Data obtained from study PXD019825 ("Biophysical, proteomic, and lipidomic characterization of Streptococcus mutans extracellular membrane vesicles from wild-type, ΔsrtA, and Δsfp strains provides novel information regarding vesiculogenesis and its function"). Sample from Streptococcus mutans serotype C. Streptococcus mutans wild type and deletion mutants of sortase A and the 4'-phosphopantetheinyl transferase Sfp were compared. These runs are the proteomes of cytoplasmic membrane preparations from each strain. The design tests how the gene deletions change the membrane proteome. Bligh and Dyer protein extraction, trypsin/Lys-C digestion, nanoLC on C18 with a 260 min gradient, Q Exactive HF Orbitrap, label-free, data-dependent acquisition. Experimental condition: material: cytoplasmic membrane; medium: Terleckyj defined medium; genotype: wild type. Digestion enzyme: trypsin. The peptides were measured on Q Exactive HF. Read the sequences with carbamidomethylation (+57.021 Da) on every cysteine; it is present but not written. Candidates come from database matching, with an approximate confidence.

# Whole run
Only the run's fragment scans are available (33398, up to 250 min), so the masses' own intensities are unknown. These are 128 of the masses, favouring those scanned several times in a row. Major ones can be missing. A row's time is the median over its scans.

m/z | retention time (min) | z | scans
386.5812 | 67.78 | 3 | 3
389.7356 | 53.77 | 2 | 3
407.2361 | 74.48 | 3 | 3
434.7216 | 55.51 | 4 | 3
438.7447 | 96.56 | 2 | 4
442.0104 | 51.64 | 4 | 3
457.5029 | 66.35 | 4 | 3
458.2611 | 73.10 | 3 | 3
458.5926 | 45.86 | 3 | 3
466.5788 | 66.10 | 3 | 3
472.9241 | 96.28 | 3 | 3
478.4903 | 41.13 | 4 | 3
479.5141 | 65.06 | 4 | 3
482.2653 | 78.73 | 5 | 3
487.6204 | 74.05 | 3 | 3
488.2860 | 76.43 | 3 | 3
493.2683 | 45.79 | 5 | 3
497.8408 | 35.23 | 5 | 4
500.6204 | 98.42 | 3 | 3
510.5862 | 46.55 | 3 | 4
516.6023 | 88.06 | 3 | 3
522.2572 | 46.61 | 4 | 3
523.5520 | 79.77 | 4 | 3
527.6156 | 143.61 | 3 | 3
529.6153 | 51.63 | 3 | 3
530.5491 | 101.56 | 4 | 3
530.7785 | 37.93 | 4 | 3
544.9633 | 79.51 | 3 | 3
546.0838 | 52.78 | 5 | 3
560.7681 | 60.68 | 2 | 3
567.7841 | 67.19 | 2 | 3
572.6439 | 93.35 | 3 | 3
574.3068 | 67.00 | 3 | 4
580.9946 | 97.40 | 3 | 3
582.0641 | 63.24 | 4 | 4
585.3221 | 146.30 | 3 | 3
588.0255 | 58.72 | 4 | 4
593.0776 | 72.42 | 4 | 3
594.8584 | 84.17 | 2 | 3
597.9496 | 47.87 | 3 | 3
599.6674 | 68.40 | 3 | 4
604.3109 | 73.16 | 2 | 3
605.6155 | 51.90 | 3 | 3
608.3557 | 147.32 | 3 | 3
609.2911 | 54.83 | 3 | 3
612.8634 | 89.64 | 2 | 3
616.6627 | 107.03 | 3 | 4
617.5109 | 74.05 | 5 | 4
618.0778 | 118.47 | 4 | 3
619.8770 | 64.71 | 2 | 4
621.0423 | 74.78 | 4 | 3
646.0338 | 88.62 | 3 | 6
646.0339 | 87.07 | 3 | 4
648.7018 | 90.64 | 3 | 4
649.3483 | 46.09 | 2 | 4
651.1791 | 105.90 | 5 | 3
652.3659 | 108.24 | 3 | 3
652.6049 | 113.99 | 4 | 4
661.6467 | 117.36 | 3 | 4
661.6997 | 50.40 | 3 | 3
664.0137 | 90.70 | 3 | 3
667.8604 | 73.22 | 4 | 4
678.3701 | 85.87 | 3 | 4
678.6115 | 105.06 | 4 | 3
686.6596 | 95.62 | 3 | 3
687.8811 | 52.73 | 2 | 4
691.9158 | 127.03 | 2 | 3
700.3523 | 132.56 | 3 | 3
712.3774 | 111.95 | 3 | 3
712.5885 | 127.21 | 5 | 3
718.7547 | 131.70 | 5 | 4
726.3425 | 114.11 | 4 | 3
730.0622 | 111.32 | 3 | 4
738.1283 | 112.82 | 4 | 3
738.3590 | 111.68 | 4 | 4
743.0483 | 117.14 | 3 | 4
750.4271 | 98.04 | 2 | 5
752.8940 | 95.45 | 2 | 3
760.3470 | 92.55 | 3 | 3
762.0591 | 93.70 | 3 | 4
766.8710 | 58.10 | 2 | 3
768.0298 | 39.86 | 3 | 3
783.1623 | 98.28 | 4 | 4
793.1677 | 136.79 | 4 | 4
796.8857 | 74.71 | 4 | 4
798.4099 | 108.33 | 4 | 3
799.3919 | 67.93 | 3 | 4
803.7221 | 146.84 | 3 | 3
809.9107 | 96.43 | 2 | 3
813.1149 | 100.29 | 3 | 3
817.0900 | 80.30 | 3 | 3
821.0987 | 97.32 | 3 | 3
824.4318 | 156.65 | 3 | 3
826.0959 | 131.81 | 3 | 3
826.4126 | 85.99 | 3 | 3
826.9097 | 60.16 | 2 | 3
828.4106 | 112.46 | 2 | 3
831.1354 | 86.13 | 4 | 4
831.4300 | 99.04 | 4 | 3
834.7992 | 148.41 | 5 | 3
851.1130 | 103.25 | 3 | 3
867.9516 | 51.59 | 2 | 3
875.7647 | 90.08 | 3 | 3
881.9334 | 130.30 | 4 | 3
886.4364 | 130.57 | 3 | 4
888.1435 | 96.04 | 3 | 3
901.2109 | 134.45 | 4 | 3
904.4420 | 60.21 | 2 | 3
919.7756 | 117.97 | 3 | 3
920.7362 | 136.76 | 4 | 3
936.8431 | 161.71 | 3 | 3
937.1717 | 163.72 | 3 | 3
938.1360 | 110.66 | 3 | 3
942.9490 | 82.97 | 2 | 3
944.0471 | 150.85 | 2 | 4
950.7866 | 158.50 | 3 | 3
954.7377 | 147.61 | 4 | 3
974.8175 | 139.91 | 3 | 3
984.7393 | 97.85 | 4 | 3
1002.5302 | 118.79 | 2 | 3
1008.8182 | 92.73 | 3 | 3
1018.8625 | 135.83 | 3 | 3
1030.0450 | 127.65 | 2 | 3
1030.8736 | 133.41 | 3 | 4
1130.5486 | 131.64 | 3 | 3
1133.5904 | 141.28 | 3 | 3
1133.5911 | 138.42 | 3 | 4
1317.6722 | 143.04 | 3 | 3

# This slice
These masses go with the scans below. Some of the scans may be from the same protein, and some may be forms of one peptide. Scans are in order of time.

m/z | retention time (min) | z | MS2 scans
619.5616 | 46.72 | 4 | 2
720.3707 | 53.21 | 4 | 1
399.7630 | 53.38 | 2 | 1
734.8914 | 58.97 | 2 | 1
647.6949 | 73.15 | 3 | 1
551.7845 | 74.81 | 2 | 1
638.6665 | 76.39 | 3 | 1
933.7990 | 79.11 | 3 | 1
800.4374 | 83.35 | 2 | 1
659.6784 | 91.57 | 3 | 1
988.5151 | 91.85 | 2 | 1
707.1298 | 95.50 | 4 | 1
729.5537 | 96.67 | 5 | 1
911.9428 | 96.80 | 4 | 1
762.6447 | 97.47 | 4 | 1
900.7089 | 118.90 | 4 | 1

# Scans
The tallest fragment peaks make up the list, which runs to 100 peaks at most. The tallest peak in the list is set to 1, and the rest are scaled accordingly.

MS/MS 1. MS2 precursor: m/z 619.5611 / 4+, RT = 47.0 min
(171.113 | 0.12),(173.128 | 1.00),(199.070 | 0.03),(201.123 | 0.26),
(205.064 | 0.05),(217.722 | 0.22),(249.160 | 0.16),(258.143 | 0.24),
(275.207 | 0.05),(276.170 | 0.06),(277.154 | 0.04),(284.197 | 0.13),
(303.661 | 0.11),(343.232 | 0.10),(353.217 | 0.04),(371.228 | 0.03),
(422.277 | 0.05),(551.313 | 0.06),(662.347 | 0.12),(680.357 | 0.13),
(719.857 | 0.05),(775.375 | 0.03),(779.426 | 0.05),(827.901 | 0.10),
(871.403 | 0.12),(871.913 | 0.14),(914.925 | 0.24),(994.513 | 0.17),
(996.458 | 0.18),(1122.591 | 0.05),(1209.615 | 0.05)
Proposed peptide: TVGILYSSSEDNSKSQVEEFKK
P(correct): 99%
Fragment matches: 171.113 GI internal, 173.128 a2, 201.123 b2, 249.160 LY-CO internal, 258.143 b3, 275.207 y2, 276.170 FK internal, 277.154 LY internal, 284.197 GIL internal, 343.232 a4, 353.217 b4-H2O, 371.228 b4, 422.277 y3, 551.313 y4, 662.347 y11++, 680.357 y5, 719.857 y12++, 775.375 y13-H2O++, 779.426 y6, 827.901 y14++, 871.403 y15++, 871.913 y15++ iso1, 914.925 y16++, 994.513 y8, 996.458 y17++

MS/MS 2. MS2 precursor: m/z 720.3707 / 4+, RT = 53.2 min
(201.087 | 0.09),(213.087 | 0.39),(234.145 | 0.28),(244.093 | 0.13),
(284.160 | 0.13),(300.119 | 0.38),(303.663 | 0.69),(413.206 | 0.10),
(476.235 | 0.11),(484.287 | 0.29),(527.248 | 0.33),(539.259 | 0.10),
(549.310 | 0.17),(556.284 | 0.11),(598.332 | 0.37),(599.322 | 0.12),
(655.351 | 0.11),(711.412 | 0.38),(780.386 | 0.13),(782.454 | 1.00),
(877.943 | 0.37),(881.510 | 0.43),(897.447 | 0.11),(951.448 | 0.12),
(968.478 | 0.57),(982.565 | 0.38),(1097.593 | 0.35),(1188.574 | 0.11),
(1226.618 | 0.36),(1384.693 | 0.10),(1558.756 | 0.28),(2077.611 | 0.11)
Proposed peptide: GVPDSINKQNAPVSSSAEDTVALNHLSK
P(correct): 90%
Fragment matches: 201.087 AE internal, 213.087 PD internal, 234.145 y2, 284.160 PVS internal, 300.119 PDS internal, 484.287 y4, 527.248 PDSIN internal, 549.310 y10++, 598.332 y5, 711.412 y6, 782.454 y7, 877.943 y17++, 881.510 y8, 982.565 y9, 1097.593 y10, 1226.618 y11, 1384.693 y13, 1558.756 y15

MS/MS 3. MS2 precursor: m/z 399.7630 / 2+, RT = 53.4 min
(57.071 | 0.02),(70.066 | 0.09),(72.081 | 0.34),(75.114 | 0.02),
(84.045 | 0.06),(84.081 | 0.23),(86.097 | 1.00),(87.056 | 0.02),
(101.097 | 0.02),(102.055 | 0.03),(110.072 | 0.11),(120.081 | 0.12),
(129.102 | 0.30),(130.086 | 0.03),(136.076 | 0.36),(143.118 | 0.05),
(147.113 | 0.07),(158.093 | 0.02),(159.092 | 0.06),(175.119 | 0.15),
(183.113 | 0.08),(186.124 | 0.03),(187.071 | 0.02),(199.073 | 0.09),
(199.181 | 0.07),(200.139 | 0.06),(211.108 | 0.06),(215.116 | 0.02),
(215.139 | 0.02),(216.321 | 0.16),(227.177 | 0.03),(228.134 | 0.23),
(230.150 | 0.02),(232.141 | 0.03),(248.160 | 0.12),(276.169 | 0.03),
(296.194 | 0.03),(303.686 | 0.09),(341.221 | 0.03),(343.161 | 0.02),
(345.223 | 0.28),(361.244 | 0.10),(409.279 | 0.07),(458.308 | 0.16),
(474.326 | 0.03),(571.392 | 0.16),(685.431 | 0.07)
Proposed peptide: LNLIIGR
P(correct): 99%
Fragment matches: 86.097 imm(L/I), 87.056 imm(N), 158.093 y1-NH3, 175.119 y1, 199.181 LI-CO internal, 200.139 a2, 211.108 b2-NH3, 215.116 y2-NH3, 227.177 LI internal, 228.134 b2, 232.141 y2, 341.221 b3, 345.223 y3, 458.308 y4, 571.392 y5, 685.431 y6

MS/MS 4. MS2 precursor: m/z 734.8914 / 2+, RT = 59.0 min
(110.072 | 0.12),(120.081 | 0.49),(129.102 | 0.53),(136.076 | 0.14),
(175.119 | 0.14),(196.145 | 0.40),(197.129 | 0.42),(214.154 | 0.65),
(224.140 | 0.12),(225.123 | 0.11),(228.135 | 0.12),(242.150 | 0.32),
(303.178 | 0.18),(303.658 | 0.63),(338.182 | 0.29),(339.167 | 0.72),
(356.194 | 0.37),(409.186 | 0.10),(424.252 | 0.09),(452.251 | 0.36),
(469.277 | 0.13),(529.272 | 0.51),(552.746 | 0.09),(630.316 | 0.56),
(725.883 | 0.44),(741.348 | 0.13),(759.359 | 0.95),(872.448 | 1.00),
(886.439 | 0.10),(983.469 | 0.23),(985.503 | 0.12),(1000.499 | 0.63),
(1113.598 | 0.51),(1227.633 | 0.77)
Proposed peptide: QINLQIETPEAGR
P(correct): 99%
Fragment matches: 175.119 y1, 214.154 a2, 224.140 b2-H2O, 225.123 b2-NH3, 228.135 IN internal, 242.150 b2, 303.178 y3, 338.182 b3-H2O, 339.167 b3-NH3, 356.194 b3, 452.251 b4-NH3, 469.277 b4, 529.272 y5, 630.316 y6, 725.883 parent-H2O++, 741.348 y7-H2O, 759.359 y7, 872.448 y8, 1000.499 y9, 1113.598 y10, 1227.633 y11

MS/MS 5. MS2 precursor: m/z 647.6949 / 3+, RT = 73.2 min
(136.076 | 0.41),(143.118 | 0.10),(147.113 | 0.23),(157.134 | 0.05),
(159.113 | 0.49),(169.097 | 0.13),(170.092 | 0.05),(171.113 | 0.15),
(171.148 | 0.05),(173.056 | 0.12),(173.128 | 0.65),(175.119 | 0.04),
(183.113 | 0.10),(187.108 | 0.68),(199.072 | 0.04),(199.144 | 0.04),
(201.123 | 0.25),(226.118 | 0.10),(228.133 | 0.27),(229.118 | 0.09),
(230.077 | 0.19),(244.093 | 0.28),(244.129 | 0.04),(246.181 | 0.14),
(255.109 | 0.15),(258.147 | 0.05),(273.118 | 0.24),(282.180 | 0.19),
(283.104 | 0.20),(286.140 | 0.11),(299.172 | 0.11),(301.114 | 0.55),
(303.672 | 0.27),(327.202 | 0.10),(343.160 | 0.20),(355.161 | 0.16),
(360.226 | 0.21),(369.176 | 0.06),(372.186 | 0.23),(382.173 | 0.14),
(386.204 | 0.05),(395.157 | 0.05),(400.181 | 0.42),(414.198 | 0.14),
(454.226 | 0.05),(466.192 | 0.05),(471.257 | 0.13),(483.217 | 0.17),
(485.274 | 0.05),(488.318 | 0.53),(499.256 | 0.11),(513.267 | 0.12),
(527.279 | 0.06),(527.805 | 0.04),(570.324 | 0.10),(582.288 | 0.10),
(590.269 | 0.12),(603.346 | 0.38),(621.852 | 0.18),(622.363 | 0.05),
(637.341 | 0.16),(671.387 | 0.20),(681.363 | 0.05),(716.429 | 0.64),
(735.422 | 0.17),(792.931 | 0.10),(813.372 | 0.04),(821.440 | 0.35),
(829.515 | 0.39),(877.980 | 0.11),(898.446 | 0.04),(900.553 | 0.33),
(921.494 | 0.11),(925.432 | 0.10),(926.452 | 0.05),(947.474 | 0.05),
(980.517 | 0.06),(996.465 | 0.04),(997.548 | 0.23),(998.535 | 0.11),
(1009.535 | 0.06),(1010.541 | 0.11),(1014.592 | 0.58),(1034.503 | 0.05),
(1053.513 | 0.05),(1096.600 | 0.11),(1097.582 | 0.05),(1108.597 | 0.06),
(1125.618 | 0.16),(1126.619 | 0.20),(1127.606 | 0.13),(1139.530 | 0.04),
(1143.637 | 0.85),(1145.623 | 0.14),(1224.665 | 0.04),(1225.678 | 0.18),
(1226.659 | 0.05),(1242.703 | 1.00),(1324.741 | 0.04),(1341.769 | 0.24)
Proposed peptide: VSIGDGAVVENAILDKNVK
P(correct): 99%
Fragment matches: 143.118 IG-CO internal, 147.113 y1, 159.113 a2, 169.097 b2-H2O, 171.113 IG internal, 171.148 VV-CO internal, 173.056 GD internal, 173.128 SI-CO internal, 183.113 SI-H2O internal, 187.108 b2, 199.144 VV internal, 201.123 SI internal, 228.133 GAV internal, 229.118 VE internal, 230.077 GDG internal, 244.093 EN internal, 244.129 DK internal, 246.181 y2, 258.147 SIG internal, 282.180 b3-H2O, 286.140 IGD internal, 299.172 NAI internal, 301.114 GDGA internal, 327.202 GAVV internal, 343.160 VEN internal, 360.226 y3, 414.198 VENA internal, 454.226 b5-H2O, 471.257 LDKN internal, 488.318 y4, 582.288 b7-H2O, 603.346 y5, 621.852 y11++, 671.387 y12++, 681.363 b8-H2O, 716.429 y6, 735.422 y14++, 792.931 y15++, 821.440 y16++, 829.515 y7, 877.980 y17++, 900.553 y8, 921.494 y18++, 1014.592 y9, 1125.618 y10-H2O, 1126.619 y10-NH3, 1143.637 y10, 1225.678 y11-NH3, 1242.703 y11, 1324.741 y12-NH3, 1341.769 y12

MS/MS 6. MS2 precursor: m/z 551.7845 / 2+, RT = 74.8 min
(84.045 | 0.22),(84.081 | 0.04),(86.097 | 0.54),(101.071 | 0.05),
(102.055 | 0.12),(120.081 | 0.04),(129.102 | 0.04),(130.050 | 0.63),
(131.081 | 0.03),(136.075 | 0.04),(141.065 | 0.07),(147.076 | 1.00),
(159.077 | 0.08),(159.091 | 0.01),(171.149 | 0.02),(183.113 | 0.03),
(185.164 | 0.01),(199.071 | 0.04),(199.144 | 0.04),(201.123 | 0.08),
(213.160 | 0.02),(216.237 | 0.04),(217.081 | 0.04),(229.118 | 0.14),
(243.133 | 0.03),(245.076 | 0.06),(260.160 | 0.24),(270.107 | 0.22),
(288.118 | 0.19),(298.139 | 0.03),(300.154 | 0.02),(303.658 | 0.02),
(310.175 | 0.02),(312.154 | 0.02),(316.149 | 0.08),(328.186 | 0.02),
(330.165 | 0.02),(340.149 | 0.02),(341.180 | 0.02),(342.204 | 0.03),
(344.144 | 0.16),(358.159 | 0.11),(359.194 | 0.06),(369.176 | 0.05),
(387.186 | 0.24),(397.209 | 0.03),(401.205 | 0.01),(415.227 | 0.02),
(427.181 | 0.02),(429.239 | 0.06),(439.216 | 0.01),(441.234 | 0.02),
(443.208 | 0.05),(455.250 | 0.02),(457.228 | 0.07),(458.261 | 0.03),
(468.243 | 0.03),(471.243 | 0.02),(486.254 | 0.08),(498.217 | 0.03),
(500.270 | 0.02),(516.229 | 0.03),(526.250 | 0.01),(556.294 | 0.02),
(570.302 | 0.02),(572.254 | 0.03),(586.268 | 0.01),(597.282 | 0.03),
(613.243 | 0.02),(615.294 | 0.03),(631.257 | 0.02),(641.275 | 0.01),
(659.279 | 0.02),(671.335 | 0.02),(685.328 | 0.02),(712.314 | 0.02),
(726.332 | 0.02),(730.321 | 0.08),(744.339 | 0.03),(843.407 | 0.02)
Proposed peptide: ASEVVEDIIQ
P(correct): 99%
Fragment matches: 84.045 imm(E-H2O), 86.097 imm(L/I), 101.071 imm(Q), 102.055 imm(E), 130.050 y1-NH3, 131.081 a2, 141.065 b2-H2O, 147.076 y1, 159.077 b2, 171.149 VV-CO internal, 199.071 SE-H2O internal, 199.144 VV internal, 201.123 EV-CO internal, 217.081 SE internal, 229.118 EV internal, 243.133 y2-NH3, 245.076 ED internal, 260.160 y2, 270.107 b3-H2O, 288.118 b3, 298.139 SEV-H2O internal, 310.175 EVV-H2O internal, 316.149 SEV internal, 328.186 EVV internal, 340.149 EDI-H2O internal, 342.204 DII internal, 344.144 VED internal, 358.159 EDI internal, 359.194 a4, 369.176 b4-H2O, 387.186 b4, 457.228 EVVE internal, 458.261 a5, 468.243 b5-H2O, 471.243 y4-NH3, 486.254 b5, 597.282 b6-H2O, 615.294 b6, 712.314 b7-H2O, 730.321 b7, 843.407 b8

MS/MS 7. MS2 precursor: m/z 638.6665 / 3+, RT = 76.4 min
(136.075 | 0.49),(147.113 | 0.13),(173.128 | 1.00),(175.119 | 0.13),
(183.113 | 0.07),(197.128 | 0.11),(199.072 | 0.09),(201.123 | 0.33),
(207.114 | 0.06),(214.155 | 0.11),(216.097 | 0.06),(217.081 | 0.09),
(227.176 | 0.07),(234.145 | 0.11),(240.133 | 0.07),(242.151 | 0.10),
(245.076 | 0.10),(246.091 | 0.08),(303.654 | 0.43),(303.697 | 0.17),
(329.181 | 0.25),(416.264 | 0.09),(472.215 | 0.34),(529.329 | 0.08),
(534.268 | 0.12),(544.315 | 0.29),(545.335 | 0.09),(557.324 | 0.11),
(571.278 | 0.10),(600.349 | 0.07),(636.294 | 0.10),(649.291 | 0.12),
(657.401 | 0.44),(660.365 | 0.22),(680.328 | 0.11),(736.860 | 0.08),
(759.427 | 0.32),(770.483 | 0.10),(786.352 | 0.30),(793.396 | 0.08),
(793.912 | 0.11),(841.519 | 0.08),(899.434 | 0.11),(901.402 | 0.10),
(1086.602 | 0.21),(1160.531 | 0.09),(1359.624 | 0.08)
Proposed peptide: SLQLLAQNFLHDHYSK
P(correct): 99%
Fragment matches: 136.075 imm(Y), 147.113 y1, 173.128 a2, 183.113 b2-H2O, 201.123 b2, 214.155 LQ-CO internal, 227.176 LL internal, 234.145 y2, 242.151 LQ internal, 329.181 b3, 534.268 y4, 636.294 y10-NH3++, 649.291 y5, 680.328 y11++, 736.860 y12++, 786.352 y6, 793.396 y13++, 899.434 y7, 1160.531 y9, 1359.624 y11

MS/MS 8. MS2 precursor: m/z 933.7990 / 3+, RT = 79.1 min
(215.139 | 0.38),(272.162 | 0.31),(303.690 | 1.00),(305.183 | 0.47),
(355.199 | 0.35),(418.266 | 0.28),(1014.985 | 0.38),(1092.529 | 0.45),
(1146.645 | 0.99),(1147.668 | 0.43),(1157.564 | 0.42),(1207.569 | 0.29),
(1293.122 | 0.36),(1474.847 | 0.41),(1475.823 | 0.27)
Proposed peptide: TITGIEGVESYSEGNDPNRYVVIASK isolated at M+1
P(correct): 50%
Runners-up: TITGIEGVESYSEGN[Deamidated]DPNRYVVIASK 10%; none of these 40%
Fragment matches (best match): 215.139 b2, 272.162 ITG internal, 305.183 y3, 355.199 b4-H2O, 418.266 y4, 1092.529 y20++

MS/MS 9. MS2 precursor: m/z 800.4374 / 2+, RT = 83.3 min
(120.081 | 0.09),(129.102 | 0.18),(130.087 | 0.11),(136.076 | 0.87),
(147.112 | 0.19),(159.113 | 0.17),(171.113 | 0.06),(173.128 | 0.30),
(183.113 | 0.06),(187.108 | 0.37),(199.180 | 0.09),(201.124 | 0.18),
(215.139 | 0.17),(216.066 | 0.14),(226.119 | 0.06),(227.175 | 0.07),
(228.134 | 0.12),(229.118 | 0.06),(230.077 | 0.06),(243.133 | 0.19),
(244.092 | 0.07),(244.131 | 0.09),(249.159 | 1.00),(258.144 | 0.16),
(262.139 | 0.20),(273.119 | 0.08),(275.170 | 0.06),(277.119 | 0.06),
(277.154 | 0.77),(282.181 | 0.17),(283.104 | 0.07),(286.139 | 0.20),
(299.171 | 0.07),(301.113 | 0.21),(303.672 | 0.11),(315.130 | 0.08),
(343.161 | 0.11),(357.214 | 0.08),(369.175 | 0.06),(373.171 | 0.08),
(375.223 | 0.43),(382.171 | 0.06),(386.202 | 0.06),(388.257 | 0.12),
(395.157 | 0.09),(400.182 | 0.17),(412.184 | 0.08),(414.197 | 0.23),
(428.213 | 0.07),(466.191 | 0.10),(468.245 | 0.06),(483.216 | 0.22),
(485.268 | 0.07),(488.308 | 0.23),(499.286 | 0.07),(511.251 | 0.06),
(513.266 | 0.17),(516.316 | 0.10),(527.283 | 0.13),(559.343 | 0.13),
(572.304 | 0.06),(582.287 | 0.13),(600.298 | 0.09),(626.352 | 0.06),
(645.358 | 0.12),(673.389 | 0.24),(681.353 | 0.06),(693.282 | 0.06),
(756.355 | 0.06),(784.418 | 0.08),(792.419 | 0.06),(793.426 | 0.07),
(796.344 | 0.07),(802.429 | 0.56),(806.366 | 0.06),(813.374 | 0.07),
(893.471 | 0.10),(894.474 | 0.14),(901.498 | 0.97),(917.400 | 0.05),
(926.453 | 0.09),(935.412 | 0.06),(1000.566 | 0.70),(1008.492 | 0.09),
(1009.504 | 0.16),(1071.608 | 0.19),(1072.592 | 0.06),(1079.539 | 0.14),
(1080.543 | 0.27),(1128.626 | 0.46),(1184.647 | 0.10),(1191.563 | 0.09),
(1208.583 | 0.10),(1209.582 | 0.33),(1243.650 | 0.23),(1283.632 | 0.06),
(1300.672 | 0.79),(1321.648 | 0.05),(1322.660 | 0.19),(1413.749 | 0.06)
Compared with scan 5, the neutral mass is about 341.20 Da lighter. The peaks in common include that scan's b2 and y1. Shifted by that mass: scan 5's y5 to 262.139 (y2 here), y6 to 375.223 (y3 here), y7 to 488.308 (y4 here), y8 to 559.343 (y5 here), y9 to 673.389 (y6 here).
Proposed peptide: VSIGDGAVVENAILDK
P(correct): 90%
Fragment matches: 129.102 y1-H2O, 130.087 y1-NH3, 147.112 y1, 159.113 a2, 187.108 b2, 228.134 GAV internal, 230.077 GDG internal, 244.092 DGA internal, 244.131 y2-H2O, 258.144 SIG internal, 262.139 y2, 282.181 b3-H2O, 286.139 IGD internal, 299.171 NAI internal, 301.113 GDGA internal, 315.130 ENA internal, 343.161 VEN internal, 357.214 b4, 373.171 SIGD internal, 375.223 y3, 414.197 VENA internal, 428.213 ENAI internal, 488.308 y4, 511.251 b6-H2O, 559.343 y5, 572.304 a7, 582.287 b7-H2O, 600.298 b7, 673.389 y6, 681.353 b8-H2O, 784.418 y7-H2O, 802.429 y7, 901.498 y8, 1000.566 y9, 1071.608 y10, 1128.626 y11, 1243.650 y12, 1300.672 y13, 1413.749 y14

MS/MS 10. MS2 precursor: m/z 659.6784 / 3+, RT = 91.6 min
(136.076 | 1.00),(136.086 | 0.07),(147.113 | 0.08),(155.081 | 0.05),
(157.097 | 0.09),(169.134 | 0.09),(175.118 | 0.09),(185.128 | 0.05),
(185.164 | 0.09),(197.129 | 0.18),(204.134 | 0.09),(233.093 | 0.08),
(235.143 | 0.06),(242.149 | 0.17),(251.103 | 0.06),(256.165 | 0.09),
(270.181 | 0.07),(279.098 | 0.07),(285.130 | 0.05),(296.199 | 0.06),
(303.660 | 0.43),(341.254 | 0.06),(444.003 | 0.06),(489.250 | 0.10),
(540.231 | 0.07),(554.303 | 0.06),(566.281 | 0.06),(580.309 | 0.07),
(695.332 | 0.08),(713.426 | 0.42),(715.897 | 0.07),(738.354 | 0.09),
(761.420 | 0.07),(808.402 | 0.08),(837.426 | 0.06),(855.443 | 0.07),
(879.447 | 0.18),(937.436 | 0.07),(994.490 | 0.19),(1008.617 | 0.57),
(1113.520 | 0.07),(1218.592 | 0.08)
Proposed peptide: VGVLQYVSHN[Deamidated]ALDEIYR
P(correct): 98%
Fragment matches: 136.076 imm(Y), 157.097 b2, 175.118 y1, 256.165 b3, 270.181 GVL internal, 566.281 y9++, 580.309 y4, 695.332 y5, 879.447 y7, 994.490 y8, 1113.520 y9-H2O, 1218.592 y10

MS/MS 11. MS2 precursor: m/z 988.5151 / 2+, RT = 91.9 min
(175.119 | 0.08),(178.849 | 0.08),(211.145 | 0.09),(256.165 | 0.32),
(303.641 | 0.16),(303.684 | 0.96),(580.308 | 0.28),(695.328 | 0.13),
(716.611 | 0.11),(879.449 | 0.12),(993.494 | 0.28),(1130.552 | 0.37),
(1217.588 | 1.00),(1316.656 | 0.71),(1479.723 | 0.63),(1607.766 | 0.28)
Relative to scan 10, the neutral mass is about 1.00 Da lighter. The peaks in common include scan 10's b3, y1, y4, y5 and y7. Moved by the same mass: scan 10's y8 to 993.494, y10 to 1217.588.
Proposed peptide: VGVLQYVSHNALDEIYR
P(correct): 99%
Fragment matches: 175.119 y1, 256.165 b3, 580.308 y4, 695.328 y5, 879.449 y7, 993.494 y8, 1130.552 y9, 1217.588 y10, 1316.656 y11, 1479.723 y12, 1607.766 y13

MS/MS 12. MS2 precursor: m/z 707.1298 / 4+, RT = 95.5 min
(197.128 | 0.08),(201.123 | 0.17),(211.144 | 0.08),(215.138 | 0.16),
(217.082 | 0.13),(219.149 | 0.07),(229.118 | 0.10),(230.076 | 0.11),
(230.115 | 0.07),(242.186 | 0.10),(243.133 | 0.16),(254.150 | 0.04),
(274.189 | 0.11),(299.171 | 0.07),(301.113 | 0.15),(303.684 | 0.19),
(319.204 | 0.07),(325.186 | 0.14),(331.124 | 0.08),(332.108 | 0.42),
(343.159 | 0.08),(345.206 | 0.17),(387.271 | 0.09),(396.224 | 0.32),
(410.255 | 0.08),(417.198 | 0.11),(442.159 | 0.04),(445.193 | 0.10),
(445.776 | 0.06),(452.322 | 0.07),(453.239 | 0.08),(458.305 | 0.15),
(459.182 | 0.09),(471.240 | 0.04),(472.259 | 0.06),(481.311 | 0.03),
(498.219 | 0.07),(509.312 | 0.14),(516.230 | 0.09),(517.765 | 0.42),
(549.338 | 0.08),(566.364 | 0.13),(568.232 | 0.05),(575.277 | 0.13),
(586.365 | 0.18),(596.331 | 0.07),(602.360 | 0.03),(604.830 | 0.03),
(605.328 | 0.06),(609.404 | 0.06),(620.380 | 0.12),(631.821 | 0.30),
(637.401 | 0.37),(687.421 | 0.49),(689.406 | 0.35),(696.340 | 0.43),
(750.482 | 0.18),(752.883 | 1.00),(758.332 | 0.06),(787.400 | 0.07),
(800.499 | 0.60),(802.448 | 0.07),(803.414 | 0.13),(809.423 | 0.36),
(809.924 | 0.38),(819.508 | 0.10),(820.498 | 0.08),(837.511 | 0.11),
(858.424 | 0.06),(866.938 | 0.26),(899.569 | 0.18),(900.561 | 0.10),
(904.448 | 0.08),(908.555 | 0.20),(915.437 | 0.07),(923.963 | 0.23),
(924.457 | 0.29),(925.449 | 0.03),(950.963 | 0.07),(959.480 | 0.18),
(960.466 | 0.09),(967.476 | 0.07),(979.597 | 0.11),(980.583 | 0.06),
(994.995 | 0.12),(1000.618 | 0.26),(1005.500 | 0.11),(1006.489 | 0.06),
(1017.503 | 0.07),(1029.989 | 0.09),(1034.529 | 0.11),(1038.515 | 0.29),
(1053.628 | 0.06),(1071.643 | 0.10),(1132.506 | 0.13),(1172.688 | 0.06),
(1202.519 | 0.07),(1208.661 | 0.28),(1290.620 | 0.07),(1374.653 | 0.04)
Proposed peptide: KLPINAISAANDILEIDETDTVTGRR
P(correct): 99%
Fragment matches: 201.123 IS internal, 211.144 LP internal, 215.138 LE-CO internal, 217.082 TD internal, 229.118 DI internal, 230.076 ND internal, 230.115 SAA internal, 242.186 b2, 243.133 LE internal, 299.171 INA internal, 301.113 AND internal, 319.204 b6++, 325.186 PIN internal, 343.159 NDI internal, 345.206 y6++, 396.224 PINA internal, 410.255 b8-H2O++, 417.198 TDTV internal, 445.776 b9-H2O++, 452.322 b4, 453.239 y8++, 472.259 y4-NH3, 517.765 y9++, 549.338 b5-NH3, 566.364 b5, 575.277 y10++, 604.830 b12++, 609.404 a6, 620.380 b6-NH3, 631.821 y11++, 637.401 b6, 689.406 y6, 696.340 y12++, 750.482 b7, 752.883 y13++, 787.400 y7-NH3, 809.423 y14++, 809.924 y14++ iso1, 819.508 b8-H2O, 820.498 b8-NH3, 837.511 b8, 858.424 y15-NH3++, 866.938 y15++, 908.555 b9, 915.437 y16-NH3++, 923.963 y16++, 924.457 y16++ iso1, 950.963 y17-NH3++, 959.480 y17++, 979.597 b10, 994.995 y18++, 1017.503 y9-NH3, 1029.989 y19-NH3++, 1034.529 y9, 1038.515 y19++, 1208.661 b12, 1374.653 y12-NH3

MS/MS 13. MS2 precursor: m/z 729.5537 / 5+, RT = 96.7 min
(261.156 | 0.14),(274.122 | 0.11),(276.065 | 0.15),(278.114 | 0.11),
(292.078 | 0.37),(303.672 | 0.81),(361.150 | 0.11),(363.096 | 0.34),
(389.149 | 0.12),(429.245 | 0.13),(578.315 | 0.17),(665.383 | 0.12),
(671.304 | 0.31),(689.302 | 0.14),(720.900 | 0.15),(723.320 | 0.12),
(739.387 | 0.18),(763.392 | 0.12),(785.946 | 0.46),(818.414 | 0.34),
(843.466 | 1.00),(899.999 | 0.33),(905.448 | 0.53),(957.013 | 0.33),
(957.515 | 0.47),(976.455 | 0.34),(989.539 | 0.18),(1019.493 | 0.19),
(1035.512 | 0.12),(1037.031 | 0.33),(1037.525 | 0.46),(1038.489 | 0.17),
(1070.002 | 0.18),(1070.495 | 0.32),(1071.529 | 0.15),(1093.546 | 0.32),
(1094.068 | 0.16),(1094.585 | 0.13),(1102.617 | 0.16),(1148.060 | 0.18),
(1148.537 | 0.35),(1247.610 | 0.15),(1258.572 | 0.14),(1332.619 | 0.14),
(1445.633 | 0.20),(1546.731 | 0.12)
Proposed peptide: SGSDQTIYMSCDILCNIDLQQVIHLHNANKR
P(correct): 90%
Fragment matches: 363.096 SCD internal, 389.149 CDI internal, 665.383 y11++, 671.304 b7-H2O, 689.302 b7, 720.900 y12-NH3++, 739.387 y6, 785.946 y13++, 843.466 y14++, 899.999 y15++, 957.013 y16++, 957.515 y16++ iso1, 989.539 y8, 1037.031 y17++, 1037.525 y17++ iso1, 1102.617 y9

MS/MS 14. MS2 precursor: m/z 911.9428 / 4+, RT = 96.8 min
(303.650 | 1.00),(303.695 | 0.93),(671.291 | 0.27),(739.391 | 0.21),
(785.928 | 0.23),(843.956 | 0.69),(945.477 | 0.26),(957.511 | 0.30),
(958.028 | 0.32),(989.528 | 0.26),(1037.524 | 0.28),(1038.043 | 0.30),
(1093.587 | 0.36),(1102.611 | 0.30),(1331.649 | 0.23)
Proposed peptide: SGSDQTIYMSCDILCNIDLQ[Deamidated]QVIHLHNANKR
P(correct): 25%
Runners-up: SGSDQTIYMSCDILCNIDLQQ[Deamidated]VIHLHNANKR 25%; SGSDQTIYMSCDILCN[Deamidated]IDLQQVIHLHNANKR 10%; none of these 40%
Fragment matches (best match): 671.291 b7-H2O, 739.391 y6, 957.511 y16++, 989.528 y8, 1037.524 y17++, 1102.611 y9, 1331.649 y22++

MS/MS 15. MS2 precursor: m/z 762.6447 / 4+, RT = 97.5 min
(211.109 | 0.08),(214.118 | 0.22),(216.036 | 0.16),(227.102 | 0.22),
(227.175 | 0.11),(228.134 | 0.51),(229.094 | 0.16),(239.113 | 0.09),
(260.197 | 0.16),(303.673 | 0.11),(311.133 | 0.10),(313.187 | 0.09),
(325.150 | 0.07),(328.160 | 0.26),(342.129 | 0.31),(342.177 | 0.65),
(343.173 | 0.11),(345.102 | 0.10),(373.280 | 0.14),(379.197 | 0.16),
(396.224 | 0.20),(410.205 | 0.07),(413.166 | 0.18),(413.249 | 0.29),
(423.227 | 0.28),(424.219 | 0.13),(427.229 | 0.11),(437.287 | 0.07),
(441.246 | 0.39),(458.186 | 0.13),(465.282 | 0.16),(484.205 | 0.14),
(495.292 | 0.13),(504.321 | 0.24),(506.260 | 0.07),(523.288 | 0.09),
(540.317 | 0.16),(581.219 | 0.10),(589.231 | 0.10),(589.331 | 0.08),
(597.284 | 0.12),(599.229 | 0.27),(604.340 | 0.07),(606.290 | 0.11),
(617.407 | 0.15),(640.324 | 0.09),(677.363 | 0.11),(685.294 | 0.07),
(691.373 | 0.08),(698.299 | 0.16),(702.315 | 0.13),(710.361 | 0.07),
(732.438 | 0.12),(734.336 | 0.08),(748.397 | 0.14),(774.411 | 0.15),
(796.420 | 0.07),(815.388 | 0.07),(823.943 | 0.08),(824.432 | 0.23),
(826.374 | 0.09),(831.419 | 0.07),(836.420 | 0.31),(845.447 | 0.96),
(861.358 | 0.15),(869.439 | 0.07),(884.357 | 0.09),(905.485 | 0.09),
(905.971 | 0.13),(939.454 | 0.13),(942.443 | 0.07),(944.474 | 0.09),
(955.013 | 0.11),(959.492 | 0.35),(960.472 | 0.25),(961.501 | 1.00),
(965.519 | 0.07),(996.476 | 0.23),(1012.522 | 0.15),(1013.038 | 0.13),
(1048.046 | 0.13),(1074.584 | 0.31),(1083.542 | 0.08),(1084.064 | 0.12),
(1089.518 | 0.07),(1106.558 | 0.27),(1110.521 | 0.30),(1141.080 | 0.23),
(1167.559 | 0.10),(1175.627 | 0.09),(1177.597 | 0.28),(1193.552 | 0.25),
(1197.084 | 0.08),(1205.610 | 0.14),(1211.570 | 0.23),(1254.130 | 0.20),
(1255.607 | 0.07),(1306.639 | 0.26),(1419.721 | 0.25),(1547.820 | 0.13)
Proposed peptide: none found
Seems to contain ions of: LNNVVPEDAADVYVKLEAFNPGSSVKDR/4 at m/z 762.39, with 228.134 b2, 342.177 b3, 441.246 b4, 540.317 b5, 604.340 y5, 691.373 y6, 748.397 y7, 845.447 y8, 959.492 y9, 1106.558 y10, 1177.597 y11, 1306.639 y12, 1419.721 y13, 1547.820 y14

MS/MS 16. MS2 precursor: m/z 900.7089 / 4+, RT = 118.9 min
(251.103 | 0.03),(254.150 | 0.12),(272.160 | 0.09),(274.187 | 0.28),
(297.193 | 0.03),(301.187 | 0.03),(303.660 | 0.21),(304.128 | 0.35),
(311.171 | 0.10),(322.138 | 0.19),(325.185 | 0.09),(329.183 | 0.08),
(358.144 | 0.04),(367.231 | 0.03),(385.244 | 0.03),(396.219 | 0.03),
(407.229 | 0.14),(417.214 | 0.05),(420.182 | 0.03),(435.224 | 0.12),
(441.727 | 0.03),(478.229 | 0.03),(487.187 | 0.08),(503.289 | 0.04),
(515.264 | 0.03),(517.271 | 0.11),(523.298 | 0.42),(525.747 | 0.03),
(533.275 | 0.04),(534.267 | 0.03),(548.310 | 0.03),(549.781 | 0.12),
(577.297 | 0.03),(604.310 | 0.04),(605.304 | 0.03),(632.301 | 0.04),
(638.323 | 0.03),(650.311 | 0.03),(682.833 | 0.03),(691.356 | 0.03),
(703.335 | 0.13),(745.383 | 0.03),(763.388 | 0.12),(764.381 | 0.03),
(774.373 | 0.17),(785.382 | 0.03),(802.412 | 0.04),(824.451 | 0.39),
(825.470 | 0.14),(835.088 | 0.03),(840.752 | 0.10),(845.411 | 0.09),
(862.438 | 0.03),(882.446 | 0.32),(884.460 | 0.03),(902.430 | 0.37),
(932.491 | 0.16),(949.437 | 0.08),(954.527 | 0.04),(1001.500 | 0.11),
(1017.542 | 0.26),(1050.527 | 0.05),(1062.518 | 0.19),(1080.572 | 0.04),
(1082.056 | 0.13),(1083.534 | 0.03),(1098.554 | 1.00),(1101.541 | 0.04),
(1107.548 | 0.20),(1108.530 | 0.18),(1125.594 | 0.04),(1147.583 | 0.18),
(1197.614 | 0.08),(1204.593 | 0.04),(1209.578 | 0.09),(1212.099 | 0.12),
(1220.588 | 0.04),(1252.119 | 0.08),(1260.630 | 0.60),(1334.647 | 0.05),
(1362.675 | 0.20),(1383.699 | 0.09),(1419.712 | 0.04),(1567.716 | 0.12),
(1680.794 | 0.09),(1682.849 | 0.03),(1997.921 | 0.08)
Proposed peptide: YSAILGSAIGFPEMEGLTDTRPLANLPFDGKYR
P(correct): 99%
Fragment matches: 251.103 b2, 254.150 SAI-H2O internal, 272.160 SAI internal, 304.128 b3-H2O, 322.138 b3, 325.185 NLP internal, 329.183 LGSA internal, 358.144 PEM internal, 385.244 SAIL internal, 407.229 a4, 417.214 b4-H2O, 435.224 b4, 441.727 y7++, 487.187 PEME internal, 523.298 y4, 548.310 b5, 638.323 y5, 745.383 b8-H2O, 824.451 y14++, 840.752 y22+++, 882.446 y7, 932.491 y16++, 1017.542 y18++, 1080.572 b11, 1082.056 y19++, 1147.583 y20++, 1212.099 y21++, 1252.119 y22-NH3++, 1260.630 y22++, 1362.675 y24++

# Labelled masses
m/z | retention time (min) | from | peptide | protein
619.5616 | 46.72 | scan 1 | TVGILYSSSEDNSKSQVEEFKK | ABC transporter substrate-binding protein (A0AAX1K2Z9)
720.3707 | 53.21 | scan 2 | GVPDSINKQNAPVSSSAEDTVALNHLSK | khpB
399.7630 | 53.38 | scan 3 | LNLIIGR | AAA family ATPase (A0AAX1K3D5)
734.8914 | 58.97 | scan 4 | QINLQIETPEAGR | khpB
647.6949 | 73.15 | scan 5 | VSIGDGAVVENAILDKNVK | glgD
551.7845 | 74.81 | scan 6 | ASEVVEDIIQ | glgD
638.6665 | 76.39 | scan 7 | SLQLLAQNFLHDHYSK | khpB
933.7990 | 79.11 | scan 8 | TITGIEGVESYSEGNDPNRYVVIASK isolated at M+1 (only a guess) | khpB, if the peptide is right
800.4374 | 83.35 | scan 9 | VSIGDGAVVENAILDK | glgD
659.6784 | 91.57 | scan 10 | VGVLQYVSHN[Deamidated]ALDEIYR | ABC transporter substrate-binding protein (A0AAX1K2Z9)
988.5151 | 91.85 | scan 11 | VGVLQYVSHNALDEIYR | ABC transporter substrate-binding protein (A0AAX1K2Z9)
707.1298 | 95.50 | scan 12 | KLPINAISAANDILEIDETDTVTGRR | glgD
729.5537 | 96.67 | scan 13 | SGSDQTIYMSCDILCNIDLQQVIHLHNANKR | glgD
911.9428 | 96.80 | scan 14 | SGSDQTIYMSCDILCNIDLQ[Deamidated]QVIHLHNANKR (only a guess) | glgD, if the peptide is right
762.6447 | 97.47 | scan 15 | not assigned | -
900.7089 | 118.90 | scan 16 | YSAILGSAIGFPEMEGLTDTRPLANLPFDGKYR | glgD

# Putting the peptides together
- Scans 1, 10 and 11: 2 peptides of ABC transporter substrate-binding protein (IGS65_001420, A0AAX1K2Z9). These scans cover residues 41-57 and 171-192 of its 333 residues.
- Scans 2, 4 and 7: 3 peptides of RNA-binding protein KhpB (khpB, Q8DVX2). These scans cover residues 69-96, 204-216 and 227-242 of its 322 residues. Scan 8 may belong here too.
- Scans 5, 6, 9, 12, 13 and 16: 6 peptides of Glycogen biosynthesis protein GlgD (glgD, Q8DT54). These scans cover residues 6-38, 115-145, 153-178, 330-348 and 368-377 of its 377 residues. Scan 14 may belong here too.